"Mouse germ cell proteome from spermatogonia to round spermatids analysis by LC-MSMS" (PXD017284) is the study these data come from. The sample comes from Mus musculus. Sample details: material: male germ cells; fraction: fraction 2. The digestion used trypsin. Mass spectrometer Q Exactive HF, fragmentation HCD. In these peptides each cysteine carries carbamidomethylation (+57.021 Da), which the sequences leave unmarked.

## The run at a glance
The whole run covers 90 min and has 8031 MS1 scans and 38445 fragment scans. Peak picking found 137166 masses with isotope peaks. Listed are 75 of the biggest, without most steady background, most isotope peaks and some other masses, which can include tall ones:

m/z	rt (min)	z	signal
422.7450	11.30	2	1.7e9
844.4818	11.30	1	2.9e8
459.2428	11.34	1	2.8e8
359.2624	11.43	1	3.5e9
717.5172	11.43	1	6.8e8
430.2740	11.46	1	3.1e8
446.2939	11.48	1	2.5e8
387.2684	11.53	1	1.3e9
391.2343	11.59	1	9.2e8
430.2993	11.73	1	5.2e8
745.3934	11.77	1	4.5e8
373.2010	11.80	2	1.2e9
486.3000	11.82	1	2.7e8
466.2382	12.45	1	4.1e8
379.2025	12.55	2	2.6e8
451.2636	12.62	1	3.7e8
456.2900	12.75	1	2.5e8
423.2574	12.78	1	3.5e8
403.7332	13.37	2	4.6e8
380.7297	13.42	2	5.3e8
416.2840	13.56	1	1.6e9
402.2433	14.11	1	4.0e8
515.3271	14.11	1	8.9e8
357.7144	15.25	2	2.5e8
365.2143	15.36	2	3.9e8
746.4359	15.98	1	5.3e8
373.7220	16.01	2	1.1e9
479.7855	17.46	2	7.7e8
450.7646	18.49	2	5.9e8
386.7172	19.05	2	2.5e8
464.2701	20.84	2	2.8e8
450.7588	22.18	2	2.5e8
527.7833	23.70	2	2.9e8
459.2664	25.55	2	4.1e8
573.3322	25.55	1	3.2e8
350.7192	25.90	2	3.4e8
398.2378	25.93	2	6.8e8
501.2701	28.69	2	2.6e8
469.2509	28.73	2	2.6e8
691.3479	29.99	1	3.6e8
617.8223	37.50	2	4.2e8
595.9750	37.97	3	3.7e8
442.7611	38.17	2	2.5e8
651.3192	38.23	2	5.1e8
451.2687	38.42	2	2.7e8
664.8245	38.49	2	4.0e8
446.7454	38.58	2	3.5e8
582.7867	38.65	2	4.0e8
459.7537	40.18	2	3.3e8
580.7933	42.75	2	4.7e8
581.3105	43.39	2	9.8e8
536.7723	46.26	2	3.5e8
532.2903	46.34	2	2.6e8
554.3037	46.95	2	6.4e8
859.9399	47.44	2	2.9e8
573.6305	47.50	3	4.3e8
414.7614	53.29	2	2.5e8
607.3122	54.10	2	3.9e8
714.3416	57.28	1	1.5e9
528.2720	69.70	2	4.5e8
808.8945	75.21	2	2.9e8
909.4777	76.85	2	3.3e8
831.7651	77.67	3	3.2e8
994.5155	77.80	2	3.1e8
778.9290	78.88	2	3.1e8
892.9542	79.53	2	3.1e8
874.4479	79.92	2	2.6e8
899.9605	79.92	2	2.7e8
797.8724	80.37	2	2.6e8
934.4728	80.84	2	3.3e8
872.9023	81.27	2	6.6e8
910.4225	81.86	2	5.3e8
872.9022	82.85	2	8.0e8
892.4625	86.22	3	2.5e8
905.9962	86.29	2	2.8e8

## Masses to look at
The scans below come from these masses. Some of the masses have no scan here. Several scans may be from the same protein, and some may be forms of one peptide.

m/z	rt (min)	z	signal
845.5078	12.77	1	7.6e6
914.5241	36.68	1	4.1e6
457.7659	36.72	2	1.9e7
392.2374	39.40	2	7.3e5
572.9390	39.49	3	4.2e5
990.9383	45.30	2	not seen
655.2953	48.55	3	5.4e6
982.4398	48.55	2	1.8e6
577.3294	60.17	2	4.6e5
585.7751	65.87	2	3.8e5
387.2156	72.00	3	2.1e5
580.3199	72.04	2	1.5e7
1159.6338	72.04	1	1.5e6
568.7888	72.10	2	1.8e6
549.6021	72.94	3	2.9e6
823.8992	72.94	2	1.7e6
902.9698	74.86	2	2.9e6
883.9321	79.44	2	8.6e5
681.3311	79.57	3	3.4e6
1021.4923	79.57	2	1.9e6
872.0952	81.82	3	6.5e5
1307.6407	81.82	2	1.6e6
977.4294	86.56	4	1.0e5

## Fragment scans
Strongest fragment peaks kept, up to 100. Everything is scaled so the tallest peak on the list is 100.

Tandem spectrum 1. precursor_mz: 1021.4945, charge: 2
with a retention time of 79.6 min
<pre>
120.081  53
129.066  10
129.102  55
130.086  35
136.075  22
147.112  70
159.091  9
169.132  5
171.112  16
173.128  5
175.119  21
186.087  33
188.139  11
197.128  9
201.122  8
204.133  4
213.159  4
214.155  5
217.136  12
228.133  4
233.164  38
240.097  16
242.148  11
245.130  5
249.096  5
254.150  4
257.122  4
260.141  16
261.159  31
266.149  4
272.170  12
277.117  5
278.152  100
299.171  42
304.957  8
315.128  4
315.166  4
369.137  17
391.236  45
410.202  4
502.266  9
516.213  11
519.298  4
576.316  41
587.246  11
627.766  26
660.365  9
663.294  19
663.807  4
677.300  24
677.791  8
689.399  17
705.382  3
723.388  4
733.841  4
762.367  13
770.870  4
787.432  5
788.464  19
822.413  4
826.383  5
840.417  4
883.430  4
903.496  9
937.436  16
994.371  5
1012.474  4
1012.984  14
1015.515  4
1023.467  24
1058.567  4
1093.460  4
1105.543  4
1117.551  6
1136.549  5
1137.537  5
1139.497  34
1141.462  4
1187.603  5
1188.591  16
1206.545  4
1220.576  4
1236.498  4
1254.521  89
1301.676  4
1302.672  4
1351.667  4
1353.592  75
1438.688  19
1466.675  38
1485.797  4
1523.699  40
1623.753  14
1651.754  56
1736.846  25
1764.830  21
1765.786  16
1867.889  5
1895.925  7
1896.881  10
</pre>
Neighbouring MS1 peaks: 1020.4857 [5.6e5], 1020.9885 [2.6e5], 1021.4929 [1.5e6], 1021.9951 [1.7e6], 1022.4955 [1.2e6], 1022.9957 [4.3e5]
Peak annotations: y(1) (147.112) | y(2) (278.152) | y(3) (391.236) | y(4) (519.298) | y(5) (576.316) | y(6) (689.399) | y(7) (788.464) | y(8) (903.496) | y(10) (1105.543) | y(11) (1220.576) | b(2) (261.159) | b(6) (822.413) | b(7) (937.436) | b(9) (1139.497) | b(10) (1254.521) | b(10)++ (627.766) | b(11) (1353.592) | b(11)++ (677.300) | b(12) (1466.675) | b(12)++ (733.841) | b(13) (1523.699) | b(14) (1651.754) | b(14)++ (826.383) | b(15) (1764.830) | y(1)-H2O (129.102) | y(1)-NH3 (130.086) | y(2)-H2O (260.141) | y(4)-NH3 (502.266) | a(2) (233.164) | a(12) (1438.688) | a(14) (1623.753) | a(15) (1736.846) | prec-NH3++ (1012.984) | int LG (171.112) | int GQ (186.087) | int VL (213.159) | int QI-CO (214.155) | int IM-CO (217.136) | int QI (242.148) | int IM (245.130) | int FE (277.117) | int LGQ (299.171) | F immonium (120.081)
Candidate: LFEEFRDSDDVLGQIMK
P(correct): 0.99

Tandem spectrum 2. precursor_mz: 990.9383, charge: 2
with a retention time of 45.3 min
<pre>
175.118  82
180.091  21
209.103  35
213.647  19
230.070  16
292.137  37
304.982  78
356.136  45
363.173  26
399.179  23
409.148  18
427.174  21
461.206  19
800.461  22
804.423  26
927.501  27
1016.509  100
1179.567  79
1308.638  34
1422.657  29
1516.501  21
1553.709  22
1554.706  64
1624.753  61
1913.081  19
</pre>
Peak annotations: y(1) (175.118) | y(9) (1016.509) | y(10) (1179.567) | y(11) (1308.638) | y(12) (1422.657) | y(13) (1553.709) | y(14) (1624.753) | b(3) (356.136) | b(4) (427.174) | b(3)-CH4SO (292.137) | b(4)-CH4SO (363.173) | a(4) (399.179) | int AH (209.103) | y(13) M+1 (1554.706)
Candidate: M[Oxidation]AHAMNEYPDSCAVLVR selected as M+1
P(correct): 0.90

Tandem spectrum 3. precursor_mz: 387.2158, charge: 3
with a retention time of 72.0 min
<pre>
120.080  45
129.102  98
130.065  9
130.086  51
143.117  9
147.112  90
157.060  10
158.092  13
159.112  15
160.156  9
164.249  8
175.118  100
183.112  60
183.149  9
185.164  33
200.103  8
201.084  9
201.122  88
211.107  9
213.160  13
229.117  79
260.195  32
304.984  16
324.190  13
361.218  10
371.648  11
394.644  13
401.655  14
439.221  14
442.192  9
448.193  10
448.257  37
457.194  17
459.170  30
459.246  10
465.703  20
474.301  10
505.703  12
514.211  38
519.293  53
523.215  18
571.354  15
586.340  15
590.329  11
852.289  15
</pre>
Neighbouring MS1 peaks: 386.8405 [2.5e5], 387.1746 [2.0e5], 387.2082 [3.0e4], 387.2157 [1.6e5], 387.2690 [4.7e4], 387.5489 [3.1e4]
Peak annotations: y(1) (147.112) | y(2) (260.195) | y(4) (448.257) | y(5) (519.293) | y(6) (590.329) | b(2) (229.117) | y(1)-H2O (129.102) | y(1)-NH3 (130.086) | b(2)-H2O (211.107) | b(3)-H2O (324.190) | b(4)-H2O (439.221) | a(2) (201.122) | int AAG (200.103)
Candidate: EVLDIAAGMIK
P(correct): 0.99

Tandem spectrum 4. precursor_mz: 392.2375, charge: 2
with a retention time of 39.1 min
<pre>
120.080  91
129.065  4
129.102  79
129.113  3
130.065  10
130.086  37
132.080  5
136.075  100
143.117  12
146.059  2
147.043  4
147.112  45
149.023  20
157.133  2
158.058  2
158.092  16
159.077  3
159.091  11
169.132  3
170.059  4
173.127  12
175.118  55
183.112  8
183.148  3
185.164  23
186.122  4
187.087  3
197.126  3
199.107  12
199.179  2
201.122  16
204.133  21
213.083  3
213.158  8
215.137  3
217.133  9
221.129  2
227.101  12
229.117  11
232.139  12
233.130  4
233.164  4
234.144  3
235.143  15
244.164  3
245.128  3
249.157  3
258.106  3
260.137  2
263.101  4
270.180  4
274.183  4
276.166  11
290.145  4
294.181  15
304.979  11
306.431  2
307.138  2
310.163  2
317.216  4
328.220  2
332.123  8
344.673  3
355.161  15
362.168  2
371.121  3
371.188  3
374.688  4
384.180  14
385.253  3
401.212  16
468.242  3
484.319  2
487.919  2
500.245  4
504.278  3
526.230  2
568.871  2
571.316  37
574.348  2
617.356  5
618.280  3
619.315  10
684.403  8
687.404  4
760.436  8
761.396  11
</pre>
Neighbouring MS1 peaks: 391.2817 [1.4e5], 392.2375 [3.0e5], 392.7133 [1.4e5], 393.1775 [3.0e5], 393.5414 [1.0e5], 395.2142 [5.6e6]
Peak annotations: y(1) (175.118) | y(3) (401.212) | y(5) (571.316) | y(6) (684.403) | b(2) (213.158) | b(3) (270.180) | y(1)-NH3 (158.092) | a(2) (185.164) | R immonium (129.113)
Candidate: VLGIPER
P(correct): 0.85

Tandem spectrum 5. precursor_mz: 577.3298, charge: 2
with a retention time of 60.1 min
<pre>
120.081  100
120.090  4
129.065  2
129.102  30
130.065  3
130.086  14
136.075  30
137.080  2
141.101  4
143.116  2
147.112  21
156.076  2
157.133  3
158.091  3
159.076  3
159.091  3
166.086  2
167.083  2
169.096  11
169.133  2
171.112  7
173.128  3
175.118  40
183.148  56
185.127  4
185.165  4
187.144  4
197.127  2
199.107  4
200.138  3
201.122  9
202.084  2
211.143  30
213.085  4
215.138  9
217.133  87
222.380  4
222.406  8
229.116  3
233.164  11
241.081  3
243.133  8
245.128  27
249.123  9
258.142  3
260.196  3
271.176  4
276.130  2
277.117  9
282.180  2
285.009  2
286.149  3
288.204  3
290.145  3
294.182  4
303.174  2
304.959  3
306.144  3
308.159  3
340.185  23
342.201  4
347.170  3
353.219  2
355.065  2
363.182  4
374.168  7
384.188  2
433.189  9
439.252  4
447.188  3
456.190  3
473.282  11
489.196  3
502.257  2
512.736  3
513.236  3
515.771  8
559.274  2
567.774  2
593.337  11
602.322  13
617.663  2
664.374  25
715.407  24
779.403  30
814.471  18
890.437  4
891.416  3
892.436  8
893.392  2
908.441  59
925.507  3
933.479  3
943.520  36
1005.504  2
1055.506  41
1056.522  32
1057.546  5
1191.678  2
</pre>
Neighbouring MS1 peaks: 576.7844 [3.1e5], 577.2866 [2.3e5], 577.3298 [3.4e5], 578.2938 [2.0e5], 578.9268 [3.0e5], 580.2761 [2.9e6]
Peak annotations: y(1) (175.118) | y(2) (303.174) | y(4) (473.282) | y(5) (602.322) | y(6) (715.407) | y(7) (814.471) | y(8) (943.520) | b(2) (211.143) | b(3) (340.185) | b(4) (439.252) | y(1)-NH3 (158.091) | y(2)-NH3 (286.149) | y(8)-H2O (925.507) | a(2) (183.148) | int LEV (342.201)
Candidate: PLEVLEAVQR
P(correct): 0.99

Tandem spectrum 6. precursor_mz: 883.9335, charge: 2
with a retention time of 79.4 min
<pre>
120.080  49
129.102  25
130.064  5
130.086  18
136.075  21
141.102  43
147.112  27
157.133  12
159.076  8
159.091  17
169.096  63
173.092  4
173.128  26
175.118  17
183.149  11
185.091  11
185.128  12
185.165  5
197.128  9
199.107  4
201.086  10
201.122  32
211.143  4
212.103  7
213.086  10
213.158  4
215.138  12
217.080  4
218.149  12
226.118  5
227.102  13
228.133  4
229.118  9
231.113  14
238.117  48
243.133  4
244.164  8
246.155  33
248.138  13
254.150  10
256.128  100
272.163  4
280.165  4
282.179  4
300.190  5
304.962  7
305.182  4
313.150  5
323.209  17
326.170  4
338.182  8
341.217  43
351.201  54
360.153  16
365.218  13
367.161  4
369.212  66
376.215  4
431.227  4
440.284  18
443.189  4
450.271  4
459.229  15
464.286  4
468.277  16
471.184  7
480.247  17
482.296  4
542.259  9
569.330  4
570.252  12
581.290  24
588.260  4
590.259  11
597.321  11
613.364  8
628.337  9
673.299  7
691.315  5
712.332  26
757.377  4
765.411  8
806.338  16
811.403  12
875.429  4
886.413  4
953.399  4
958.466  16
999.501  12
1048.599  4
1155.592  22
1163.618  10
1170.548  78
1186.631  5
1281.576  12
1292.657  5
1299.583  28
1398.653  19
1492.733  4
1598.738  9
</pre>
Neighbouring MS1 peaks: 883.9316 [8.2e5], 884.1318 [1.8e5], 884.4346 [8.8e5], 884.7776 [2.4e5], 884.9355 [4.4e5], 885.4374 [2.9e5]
Peak annotations: y(1) (147.112) | y(2) (218.149) | y(3) (365.218) | y(4) (480.247) | y(5) (581.290) | y(6) (712.332) | y(7) (811.403) | y(8) (958.466) | y(10) (1170.548) | y(11) (1299.583) | y(12) (1398.653) | b(2) (169.096) | b(3) (256.128) | b(4) (369.212) | b(5) (468.277) | b(6) (597.321) | y(1)-H2O (129.102) | y(1)-NH3 (130.086) | y(2)-NH3 (201.122) | y(11)-H2O (1281.576) | y(12)-NH3++ (691.315) | b(3)-H2O (238.117) | b(4)-H2O (351.201) | b(5)-H2O (450.271) | a(2) (141.102) | a(3) (228.133) | a(4) (341.217) | a(5) (440.284) | a(6) (569.330) | int AS (159.076) | int PD-CO (185.091) | int LV-CO (185.165) | int EP-CO (199.107) | int PD (213.086) | int LV (213.158) | int TD (217.080) | int EP (227.102) | int VE (229.118) | int VM (231.113) | int SLV-H2O (282.179) | int SLV (300.190) | int VEP (326.170) | int PDF (360.153) | int PDFVM (590.259) | F immonium (120.080)
Candidate: PASLVEPDFVMTDFAK
P(correct): 0.99

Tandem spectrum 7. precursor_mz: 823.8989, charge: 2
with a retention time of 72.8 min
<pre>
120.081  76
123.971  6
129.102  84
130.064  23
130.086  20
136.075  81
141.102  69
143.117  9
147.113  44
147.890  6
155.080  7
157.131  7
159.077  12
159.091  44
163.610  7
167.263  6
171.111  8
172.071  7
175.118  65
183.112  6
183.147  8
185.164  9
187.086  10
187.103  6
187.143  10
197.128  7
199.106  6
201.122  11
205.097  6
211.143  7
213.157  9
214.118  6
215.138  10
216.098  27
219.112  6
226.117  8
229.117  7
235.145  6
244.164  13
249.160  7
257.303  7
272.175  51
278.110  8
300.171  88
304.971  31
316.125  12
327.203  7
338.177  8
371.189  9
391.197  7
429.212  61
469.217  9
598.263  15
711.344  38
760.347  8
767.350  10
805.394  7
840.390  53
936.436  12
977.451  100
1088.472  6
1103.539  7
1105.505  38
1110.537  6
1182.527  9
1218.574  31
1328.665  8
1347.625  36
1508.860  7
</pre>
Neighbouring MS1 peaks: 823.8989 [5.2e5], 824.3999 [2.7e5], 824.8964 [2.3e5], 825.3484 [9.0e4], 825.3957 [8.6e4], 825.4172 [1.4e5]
Peak annotations: y(1) (175.118) | y(2) (338.177) | y(3) (469.217) | y(4) (598.263) | y(5) (711.344) | y(6) (840.390) | y(7) (977.451) | y(8) (1105.505) | y(9) (1218.574) | y(10) (1347.625) | y(11)++ (767.350) | b(2) (300.171) | b(3) (429.212) | y(8)-NH3 (1088.472) | a(2) (272.175) | int WE (316.125) | int ELQ (371.189) | Y immonium (136.075) | W immonium (159.091)
Candidate: LWELQHEIEMYR
P(correct): 0.99

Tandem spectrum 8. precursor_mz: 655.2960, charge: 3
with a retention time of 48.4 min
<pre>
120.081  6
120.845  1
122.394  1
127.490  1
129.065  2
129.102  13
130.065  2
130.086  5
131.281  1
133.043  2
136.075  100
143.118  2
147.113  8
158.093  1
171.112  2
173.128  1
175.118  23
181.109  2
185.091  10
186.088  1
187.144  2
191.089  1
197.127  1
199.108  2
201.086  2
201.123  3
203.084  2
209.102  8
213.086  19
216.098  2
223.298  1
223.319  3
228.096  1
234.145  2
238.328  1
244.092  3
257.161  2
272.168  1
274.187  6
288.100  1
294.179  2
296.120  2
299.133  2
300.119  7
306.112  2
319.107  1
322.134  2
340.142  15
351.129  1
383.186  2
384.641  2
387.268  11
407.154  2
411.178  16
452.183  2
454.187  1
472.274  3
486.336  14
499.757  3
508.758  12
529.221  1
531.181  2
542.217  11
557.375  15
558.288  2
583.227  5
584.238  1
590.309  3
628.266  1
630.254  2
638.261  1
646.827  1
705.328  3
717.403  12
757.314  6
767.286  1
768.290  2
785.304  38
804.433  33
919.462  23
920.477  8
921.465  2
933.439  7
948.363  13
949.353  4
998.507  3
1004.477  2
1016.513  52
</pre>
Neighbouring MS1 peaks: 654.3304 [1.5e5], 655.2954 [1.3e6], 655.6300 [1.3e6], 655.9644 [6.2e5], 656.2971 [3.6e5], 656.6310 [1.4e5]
Peak annotations: y(1) (175.118) | y(2) (274.187) | y(3) (387.268) | y(4) (486.336) | y(5) (557.375) | y(6) (717.403) | y(7) (804.433) | y(8) (919.462) | y(9) (1016.513) | y(9)++ (508.758) | b(2) (203.084) | b(3) (340.142) | b(4) (411.178) | b(5) (542.217) | b(7) (785.304) | b(8) (948.363) | y(1)-NH3 (158.093) | y(2)-NH3 (257.161) | y(9)-H2O (998.507) | y(9)-H2O++ (499.757) | b(3)-H2O (322.134) | b(7)-H2O (767.286) | b(7)-NH3++ (384.641) | a(4) (383.186) | int AV-CO (143.118) | int AV (171.112) | int AH-CO (181.109) | int PD-CO (185.091) | int AH (209.102) | int PD (213.086) | int NE-CO (216.098) | int NE (244.092) | int PDS (300.119) | int SCA (319.107) | int NEY (407.154) | int HAMN (454.187) | int PDSCA (531.181) | int PDSCAV (630.254) | C(cam) immonium (133.043) | Y immonium (136.075)
Candidate: MAHAMNEYPDSCAVLVR
P(correct): 0.99

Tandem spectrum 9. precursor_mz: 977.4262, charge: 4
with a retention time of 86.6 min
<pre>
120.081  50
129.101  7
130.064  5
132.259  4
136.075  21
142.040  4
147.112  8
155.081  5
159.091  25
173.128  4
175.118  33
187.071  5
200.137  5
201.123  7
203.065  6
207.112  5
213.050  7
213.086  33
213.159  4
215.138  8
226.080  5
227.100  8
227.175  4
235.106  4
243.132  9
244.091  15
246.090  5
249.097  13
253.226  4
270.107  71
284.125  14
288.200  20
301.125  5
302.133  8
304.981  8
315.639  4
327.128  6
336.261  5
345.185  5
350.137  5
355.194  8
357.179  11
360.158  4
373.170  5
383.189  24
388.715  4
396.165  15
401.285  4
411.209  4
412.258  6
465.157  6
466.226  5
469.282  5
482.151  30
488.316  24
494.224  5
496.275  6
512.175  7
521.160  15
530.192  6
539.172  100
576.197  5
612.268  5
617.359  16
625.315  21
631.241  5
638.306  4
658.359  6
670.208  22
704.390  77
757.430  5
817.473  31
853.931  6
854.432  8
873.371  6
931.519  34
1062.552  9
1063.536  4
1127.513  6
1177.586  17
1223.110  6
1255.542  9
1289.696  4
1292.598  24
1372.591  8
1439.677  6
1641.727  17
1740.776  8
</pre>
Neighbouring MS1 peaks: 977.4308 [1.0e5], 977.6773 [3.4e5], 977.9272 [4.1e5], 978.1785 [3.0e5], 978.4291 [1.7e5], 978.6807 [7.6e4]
Peak annotations: y(1) (175.118) | y(2) (288.200) | y(3) (401.285) | y(4) (488.316) | y(5) (617.359) | y(6) (704.390) | y(7) (817.473) | y(8) (931.519) | y(9) (1062.552) | y(10) (1177.586) | y(11) (1292.598) | y(12) (1439.677) | y(14) (1641.727) | y(15) (1740.776) | b(2) (213.050) | b(5) (482.151) | b(6) (539.172) | b(7) (670.208) | y(11)-NH3++ (638.306) | b(6)-H2O (521.160) | int GP (155.081) | int LS-CO (173.128) | int EG (187.071) | int LS (201.123) | int DS (203.065) | int SF-CO (207.112) | int PD (213.086) | int VI (213.159) | int IE-CO (215.138) | int NE-H2O (226.080) | int EP (227.100) | int LL (227.175) | int SF (235.106) | int IE (243.132) | int NE (244.091) | int MN (246.090) | int GPD (270.107) | int PEG (284.125) | int NW (301.125) | int VDS (302.133) | int GPDG (327.128) | int PEGV (383.189) | int DSFD (465.157) | int PEGVI (496.275) | int PDGME (530.192) | int PEGVIE (625.315) | F immonium (120.081) | W immonium (159.091)
Candidate: DN[Ammonia-loss]GPDGMEPEGVIESNWNEIVDSFDDMNLSESLLR
P(correct): 0.70

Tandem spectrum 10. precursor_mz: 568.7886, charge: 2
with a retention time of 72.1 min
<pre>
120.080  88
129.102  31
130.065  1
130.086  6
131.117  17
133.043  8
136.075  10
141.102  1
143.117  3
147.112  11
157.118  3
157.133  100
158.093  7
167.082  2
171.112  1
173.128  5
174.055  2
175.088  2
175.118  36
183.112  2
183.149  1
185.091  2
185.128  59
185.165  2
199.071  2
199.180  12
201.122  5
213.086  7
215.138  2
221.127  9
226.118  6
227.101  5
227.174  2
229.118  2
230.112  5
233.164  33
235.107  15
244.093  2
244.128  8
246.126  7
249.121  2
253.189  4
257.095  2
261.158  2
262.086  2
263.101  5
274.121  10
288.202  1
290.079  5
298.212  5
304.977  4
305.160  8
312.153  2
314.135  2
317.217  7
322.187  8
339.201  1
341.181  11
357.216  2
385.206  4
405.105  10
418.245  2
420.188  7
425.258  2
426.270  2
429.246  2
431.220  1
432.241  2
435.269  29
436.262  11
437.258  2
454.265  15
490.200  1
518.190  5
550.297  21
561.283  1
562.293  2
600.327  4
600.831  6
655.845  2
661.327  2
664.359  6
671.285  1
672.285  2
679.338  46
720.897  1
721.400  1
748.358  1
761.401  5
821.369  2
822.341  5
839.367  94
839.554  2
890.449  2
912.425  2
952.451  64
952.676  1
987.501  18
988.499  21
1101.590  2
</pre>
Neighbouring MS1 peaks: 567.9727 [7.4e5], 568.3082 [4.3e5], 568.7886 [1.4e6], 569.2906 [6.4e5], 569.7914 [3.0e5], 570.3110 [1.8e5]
Peak annotations: y(1) (175.118) | y(2) (322.187) | y(3) (435.269) | y(4) (550.297) | y(5) (679.338) | y(6) (839.367) | y(6)++ (420.188) | y(7) (952.451) | b(2) (185.128) | b(3) (298.212) | y(1)-NH3 (158.093) | y(2)-NH3 (305.160) | y(3)-NH3 (418.245) | y(5)-H2O (661.327) | y(6)-NH3 (822.341) | a(2) (157.133) | int LL-CO (199.180) | int DL-CO (201.122) | int LL (227.174) | int DL (229.118) | int LC-CO (246.126) | int CE-CO (262.086) | int LC (274.121) | int CE (290.079) | int CED (405.105) | int LCED (518.190) | F immonium (120.080) | C(cam) immonium (133.043)
Candidate: ALLCEDLFR
P(correct): 0.99
Probable second peptide in the scan: LFPDKLPESLEDGLK/3 at m/z 567.64, with y(1) (147.112) | b(2) (261.158) | y(3) (317.217) | y(4) (432.241) | y(5) (561.283) | y(7) (761.401) | y(8) (890.449) | y(9) (987.501)

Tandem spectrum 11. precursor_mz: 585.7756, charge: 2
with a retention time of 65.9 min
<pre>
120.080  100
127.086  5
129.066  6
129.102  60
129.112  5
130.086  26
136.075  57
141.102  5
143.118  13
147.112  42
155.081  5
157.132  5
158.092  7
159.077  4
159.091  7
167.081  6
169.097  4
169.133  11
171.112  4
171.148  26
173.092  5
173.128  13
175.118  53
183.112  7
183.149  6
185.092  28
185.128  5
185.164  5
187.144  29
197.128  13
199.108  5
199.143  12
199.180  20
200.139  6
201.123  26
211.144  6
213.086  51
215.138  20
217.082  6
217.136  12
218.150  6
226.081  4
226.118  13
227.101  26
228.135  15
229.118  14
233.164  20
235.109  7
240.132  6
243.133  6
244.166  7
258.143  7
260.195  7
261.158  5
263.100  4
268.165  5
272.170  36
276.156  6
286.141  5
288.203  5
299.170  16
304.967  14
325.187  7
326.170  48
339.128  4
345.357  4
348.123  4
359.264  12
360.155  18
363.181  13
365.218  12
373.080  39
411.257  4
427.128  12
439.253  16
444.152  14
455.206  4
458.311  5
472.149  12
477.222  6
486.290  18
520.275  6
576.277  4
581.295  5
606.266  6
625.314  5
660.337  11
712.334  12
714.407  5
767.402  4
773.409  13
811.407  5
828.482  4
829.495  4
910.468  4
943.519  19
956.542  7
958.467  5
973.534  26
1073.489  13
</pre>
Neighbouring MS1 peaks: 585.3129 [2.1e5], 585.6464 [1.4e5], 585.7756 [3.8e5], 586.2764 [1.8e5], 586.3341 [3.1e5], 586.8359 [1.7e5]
Against scan 6, this peptide measures about 596.32 Da lighter. Shared peaks include that scan's y(1), y(2), y(3), y(5), y(6), y(7) and y(8).
Peak annotations: y(1) (147.112) | y(2) (218.150) | y(3) (365.218) | y(5) (581.295) | y(6) (712.334) | y(7) (811.407) | y(8) (958.467) | y(9) (1073.489) | b(2) (213.086) | b(3) (360.155) | y(1)-H2O (129.102) | y(1)-NH3 (130.086) | y(2)-H2O (200.139) | y(2)-NH3 (201.123) | a(2) (185.092) | int MTD (348.123) | F immonium (120.080)
Candidate: PDFVMTDFAK
P(correct): 0.99

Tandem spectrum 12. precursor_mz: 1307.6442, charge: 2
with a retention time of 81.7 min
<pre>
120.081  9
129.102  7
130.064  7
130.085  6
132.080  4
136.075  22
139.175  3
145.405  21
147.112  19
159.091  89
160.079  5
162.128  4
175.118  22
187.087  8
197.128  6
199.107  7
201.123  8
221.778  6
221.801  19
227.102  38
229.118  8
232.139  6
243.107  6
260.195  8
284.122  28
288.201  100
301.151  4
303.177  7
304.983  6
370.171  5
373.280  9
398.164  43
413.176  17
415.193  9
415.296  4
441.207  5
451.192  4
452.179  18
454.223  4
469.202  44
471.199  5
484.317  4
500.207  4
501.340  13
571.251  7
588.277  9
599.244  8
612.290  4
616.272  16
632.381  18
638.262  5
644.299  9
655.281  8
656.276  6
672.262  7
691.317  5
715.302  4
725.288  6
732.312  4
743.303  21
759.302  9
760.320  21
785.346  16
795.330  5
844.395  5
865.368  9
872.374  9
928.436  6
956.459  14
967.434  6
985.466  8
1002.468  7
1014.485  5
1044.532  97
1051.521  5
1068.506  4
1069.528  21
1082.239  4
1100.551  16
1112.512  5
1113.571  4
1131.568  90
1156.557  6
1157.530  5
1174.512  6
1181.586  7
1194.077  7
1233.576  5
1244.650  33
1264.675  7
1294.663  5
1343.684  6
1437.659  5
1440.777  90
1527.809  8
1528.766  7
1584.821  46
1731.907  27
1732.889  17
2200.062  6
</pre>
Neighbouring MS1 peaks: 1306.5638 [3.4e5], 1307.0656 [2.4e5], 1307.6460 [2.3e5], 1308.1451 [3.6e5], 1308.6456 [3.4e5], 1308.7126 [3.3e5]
Peak annotations: y(1) (147.112) | y(2) (260.195) | y(3) (373.280) | y(4) (501.340) | y(5) (632.381) | y(9) (1044.532) | y(10) (1131.568) | y(11) (1244.650) | y(13) (1440.777) | y(14) (1527.809) | y(15) (1584.821) | y(16) (1731.907) | y(21) (2200.062) | y(21)++ (1100.551) | b(2) (229.118) | b(3) (415.193) | b(11) (1174.512) | y(1)-H2O (129.102) | y(1)-NH3 (130.085) | y(4)-NH3 (484.317) | y(10)-H2O (1113.571) | b(7)-NH3 (795.330) | b(8)-H2O (865.368) | a(2) (201.123) | int PV (197.128) | int PE-CO (199.107) | int PE (227.102) | int GNA (243.107) | int PEG (284.122) | int PEGN (398.164) | int PEGNA (469.202) | int PEGNAF (616.272) | int PGEEMQ (672.262) | F immonium (120.081) | W immonium (159.091)
Candidate: EVWPEGNAFGSPVISPGEEMQLLK
P(correct): 0.99

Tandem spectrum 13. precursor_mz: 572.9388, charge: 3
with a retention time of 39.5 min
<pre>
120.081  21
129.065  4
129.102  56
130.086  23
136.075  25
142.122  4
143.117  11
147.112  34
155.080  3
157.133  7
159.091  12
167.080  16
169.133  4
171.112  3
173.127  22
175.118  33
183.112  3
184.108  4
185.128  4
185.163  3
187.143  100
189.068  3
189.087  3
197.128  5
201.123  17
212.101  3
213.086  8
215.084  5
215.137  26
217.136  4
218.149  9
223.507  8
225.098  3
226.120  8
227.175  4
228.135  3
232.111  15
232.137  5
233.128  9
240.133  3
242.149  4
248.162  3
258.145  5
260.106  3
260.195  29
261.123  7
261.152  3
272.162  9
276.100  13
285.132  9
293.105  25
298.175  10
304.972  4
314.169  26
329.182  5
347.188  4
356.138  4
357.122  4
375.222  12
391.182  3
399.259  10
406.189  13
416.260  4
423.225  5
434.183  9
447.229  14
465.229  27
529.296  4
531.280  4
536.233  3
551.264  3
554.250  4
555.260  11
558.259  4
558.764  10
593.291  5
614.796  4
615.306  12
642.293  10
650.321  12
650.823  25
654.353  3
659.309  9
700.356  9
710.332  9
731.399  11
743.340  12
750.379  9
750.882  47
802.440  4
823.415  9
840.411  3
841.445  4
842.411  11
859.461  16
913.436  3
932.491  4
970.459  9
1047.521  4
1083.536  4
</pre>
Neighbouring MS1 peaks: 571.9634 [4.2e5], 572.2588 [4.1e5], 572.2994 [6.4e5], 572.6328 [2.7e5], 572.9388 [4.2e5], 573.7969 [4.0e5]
Peak annotations: y(1) (175.118) | y(4) (555.260) | y(5) (642.293) | y(6) (743.340) | y(7) (842.411) | y(8) (970.459) | y(9) (1083.536) | b(2) (260.106) | b(11)++ (650.321) | y(10)-H2O++ (614.796) | y(10)-NH3++ (615.306) | b(3)-H2O (356.138) | b(3)-NH3 (357.122) | a(2) (232.111) | Y immonium (136.075)
Candidate: QMNPYIQVTSHQN[Deamidated]R
P(correct): 0.90

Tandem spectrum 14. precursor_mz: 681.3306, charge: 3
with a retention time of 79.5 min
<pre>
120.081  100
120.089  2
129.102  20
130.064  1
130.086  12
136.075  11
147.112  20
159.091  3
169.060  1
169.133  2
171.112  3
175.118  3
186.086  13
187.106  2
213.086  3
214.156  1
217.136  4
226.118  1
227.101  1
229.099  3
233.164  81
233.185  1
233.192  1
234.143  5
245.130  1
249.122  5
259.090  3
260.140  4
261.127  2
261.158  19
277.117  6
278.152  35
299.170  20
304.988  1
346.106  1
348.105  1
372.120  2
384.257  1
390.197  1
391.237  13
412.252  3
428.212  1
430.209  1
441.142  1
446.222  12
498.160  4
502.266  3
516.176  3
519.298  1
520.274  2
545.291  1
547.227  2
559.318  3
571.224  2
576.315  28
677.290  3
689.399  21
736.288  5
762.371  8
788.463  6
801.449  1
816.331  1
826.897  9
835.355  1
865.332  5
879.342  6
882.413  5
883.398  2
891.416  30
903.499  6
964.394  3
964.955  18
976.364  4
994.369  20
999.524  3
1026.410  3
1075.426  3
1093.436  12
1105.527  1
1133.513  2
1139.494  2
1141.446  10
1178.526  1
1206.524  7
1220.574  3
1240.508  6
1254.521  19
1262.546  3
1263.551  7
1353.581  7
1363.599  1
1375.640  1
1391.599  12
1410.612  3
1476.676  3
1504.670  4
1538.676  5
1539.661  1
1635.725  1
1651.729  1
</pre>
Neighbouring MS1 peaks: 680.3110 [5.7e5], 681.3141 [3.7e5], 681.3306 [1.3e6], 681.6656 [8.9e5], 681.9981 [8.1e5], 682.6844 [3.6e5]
The same neutral mass as scan 1, in a different charge state and at about the same time. Shared peaks include that scan's y(2), y(3), y(4), y(5), y(6), y(7), y(8) and y(11).
Peak annotations: y(1) (147.112) | y(2) (278.152) | y(3) (391.237) | y(4) (519.298) | y(5) (576.315) | y(6) (689.399) | y(7) (788.463) | y(8) (903.499) | y(11) (1220.574) | y(13)++ (762.371) | y(14)++ (826.897) | y(15)++ (891.416) | y(16)++ (964.955) | b(2) (261.158) | b(3) (390.197) | b(9) (1139.494) | b(10) (1254.521) | b(11) (1353.581) | b(11)++ (677.290) | b(14) (1651.729) | y(1)-H2O (129.102) | y(1)-NH3 (130.086) | y(2)-H2O (260.140) | y(2)-NH3 (261.127) | y(4)-NH3 (502.266) | y(15)-H2O++ (882.413) | a(2) (233.164) | int LG (171.112) | int GQ (186.086) | int IM-CO (217.136) | int IM (245.130) | int FE-CO (249.122) | int EE (259.090) | int FE (277.117) | int LGQ (299.170) | int LGQI (412.252) | int GQIM (430.209) | F immonium (120.081)
Candidate: LFEEFRDSDDVLGQIMK
P(correct): 0.99

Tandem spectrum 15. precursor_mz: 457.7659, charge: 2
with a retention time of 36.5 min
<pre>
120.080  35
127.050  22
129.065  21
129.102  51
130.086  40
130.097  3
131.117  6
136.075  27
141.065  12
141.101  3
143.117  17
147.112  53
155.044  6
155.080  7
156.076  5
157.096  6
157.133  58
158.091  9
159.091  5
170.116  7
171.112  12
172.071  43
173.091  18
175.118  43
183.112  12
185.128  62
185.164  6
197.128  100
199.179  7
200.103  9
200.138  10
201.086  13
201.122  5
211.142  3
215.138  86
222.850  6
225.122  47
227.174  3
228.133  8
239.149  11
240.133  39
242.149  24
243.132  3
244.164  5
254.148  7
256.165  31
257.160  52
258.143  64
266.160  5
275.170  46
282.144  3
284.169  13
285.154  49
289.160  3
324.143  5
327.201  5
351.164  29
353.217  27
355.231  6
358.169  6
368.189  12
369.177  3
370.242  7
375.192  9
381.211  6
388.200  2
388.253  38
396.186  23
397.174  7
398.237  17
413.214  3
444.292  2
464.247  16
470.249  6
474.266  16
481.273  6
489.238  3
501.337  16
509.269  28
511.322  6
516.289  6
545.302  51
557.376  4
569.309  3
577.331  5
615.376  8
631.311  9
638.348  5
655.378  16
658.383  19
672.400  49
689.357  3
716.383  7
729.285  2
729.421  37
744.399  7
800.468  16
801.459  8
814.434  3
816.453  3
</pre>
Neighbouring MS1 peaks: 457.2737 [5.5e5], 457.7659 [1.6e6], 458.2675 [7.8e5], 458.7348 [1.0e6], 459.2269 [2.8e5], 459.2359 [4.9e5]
Peak annotations: y(1) (147.112) | y(2) (275.170) | y(3) (388.253) | y(4) (501.337) | y(5) (615.376) | y(6) (672.400) | b(2) (243.132) | y(1)-H2O (129.102) | y(1)-NH3 (130.086) | y(2)-H2O (257.160) | y(2)-NH3 (258.143) | y(3)-H2O (370.242) | y(6)-NH3 (655.378) | b(2)-H2O (225.122) | b(3)-H2O (282.144) | b(4)-H2O (396.186) | b(5)-H2O (509.269) | a(2) (215.138) | int LGN (285.154) | int IIQ (355.231) | int LGNI (398.237)
Candidate: ELGNIIQK
P(correct): 0.95

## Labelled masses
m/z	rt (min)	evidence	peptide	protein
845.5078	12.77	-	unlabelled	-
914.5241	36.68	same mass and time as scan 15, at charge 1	ELGNIIQK	Metap1
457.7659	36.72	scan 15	ELGNIIQK	Metap1
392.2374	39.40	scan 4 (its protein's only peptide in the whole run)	VLGIPER	Rpgr (rests on one peptide)
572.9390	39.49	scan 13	QMNPYIQVTSHQN[Deamidated]R	Uba1
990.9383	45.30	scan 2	M[Oxidation]AHAMNEYPDSCAVLVR selected as M+1	Apip
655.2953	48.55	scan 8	MAHAMNEYPDSCAVLVR	Apip
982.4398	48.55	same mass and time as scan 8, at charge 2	MAHAMNEYPDSCAVLVR	Apip
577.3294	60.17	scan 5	PLEVLEAVQR	Uba1
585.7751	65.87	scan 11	PDFVMTDFAK	Uba1
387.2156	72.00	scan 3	EVLDIAAGMIK	Metap1
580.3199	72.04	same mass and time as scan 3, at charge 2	EVLDIAAGMIK	Metap1
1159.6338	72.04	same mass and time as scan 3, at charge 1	EVLDIAAGMIK	Metap1
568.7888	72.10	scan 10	ALLCEDLFR	Faah
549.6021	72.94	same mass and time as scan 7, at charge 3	LWELQHEIEMYR	Faah
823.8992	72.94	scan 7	LWELQHEIEMYR	Faah
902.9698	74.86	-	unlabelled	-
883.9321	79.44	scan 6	PASLVEPDFVMTDFAK	Uba1
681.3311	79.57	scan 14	LFEEFRDSDDVLGQIMK	Timeless
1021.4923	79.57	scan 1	LFEEFRDSDDVLGQIMK	Timeless
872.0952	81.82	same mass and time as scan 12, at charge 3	EVWPEGNAFGSPVISPGEEMQLLK	Timeless
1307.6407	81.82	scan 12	EVWPEGNAFGSPVISPGEEMQLLK	Timeless
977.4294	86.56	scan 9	DN[Ammonia-loss]GPDGMEPEGVIESNWNEIVDSFDDMNLSESLLR (uncertain)	Eif4a1, if the peptide is right

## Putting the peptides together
- Scans 1, 12 and 14: 2 peptides of Protein timeless homolog (Timeless, Q9R1X4). These scans cover residues 620-643 and 895-911 of its 1197 residues.
- Scans 3 and 15: 2 peptides of Methionine aminopeptidase 1 (Metap1, Q8BP48). These scans cover residues 148-158 and 271-278 of its 386 residues.
- Scans 5, 6, 11 and 13: 4 peptides of Ubiquitin-like modifier-activating enzyme 1 (Uba1, Q02053). These scans cover residues 307-322, 538-551 and 684-693 of its 1058 residues.
- Scans 7 and 10: 2 peptides of Fatty-acid amide hydrolase 1 (Faah, O08914). These scans cover residues 296-304 and 444-455 of its 579 residues.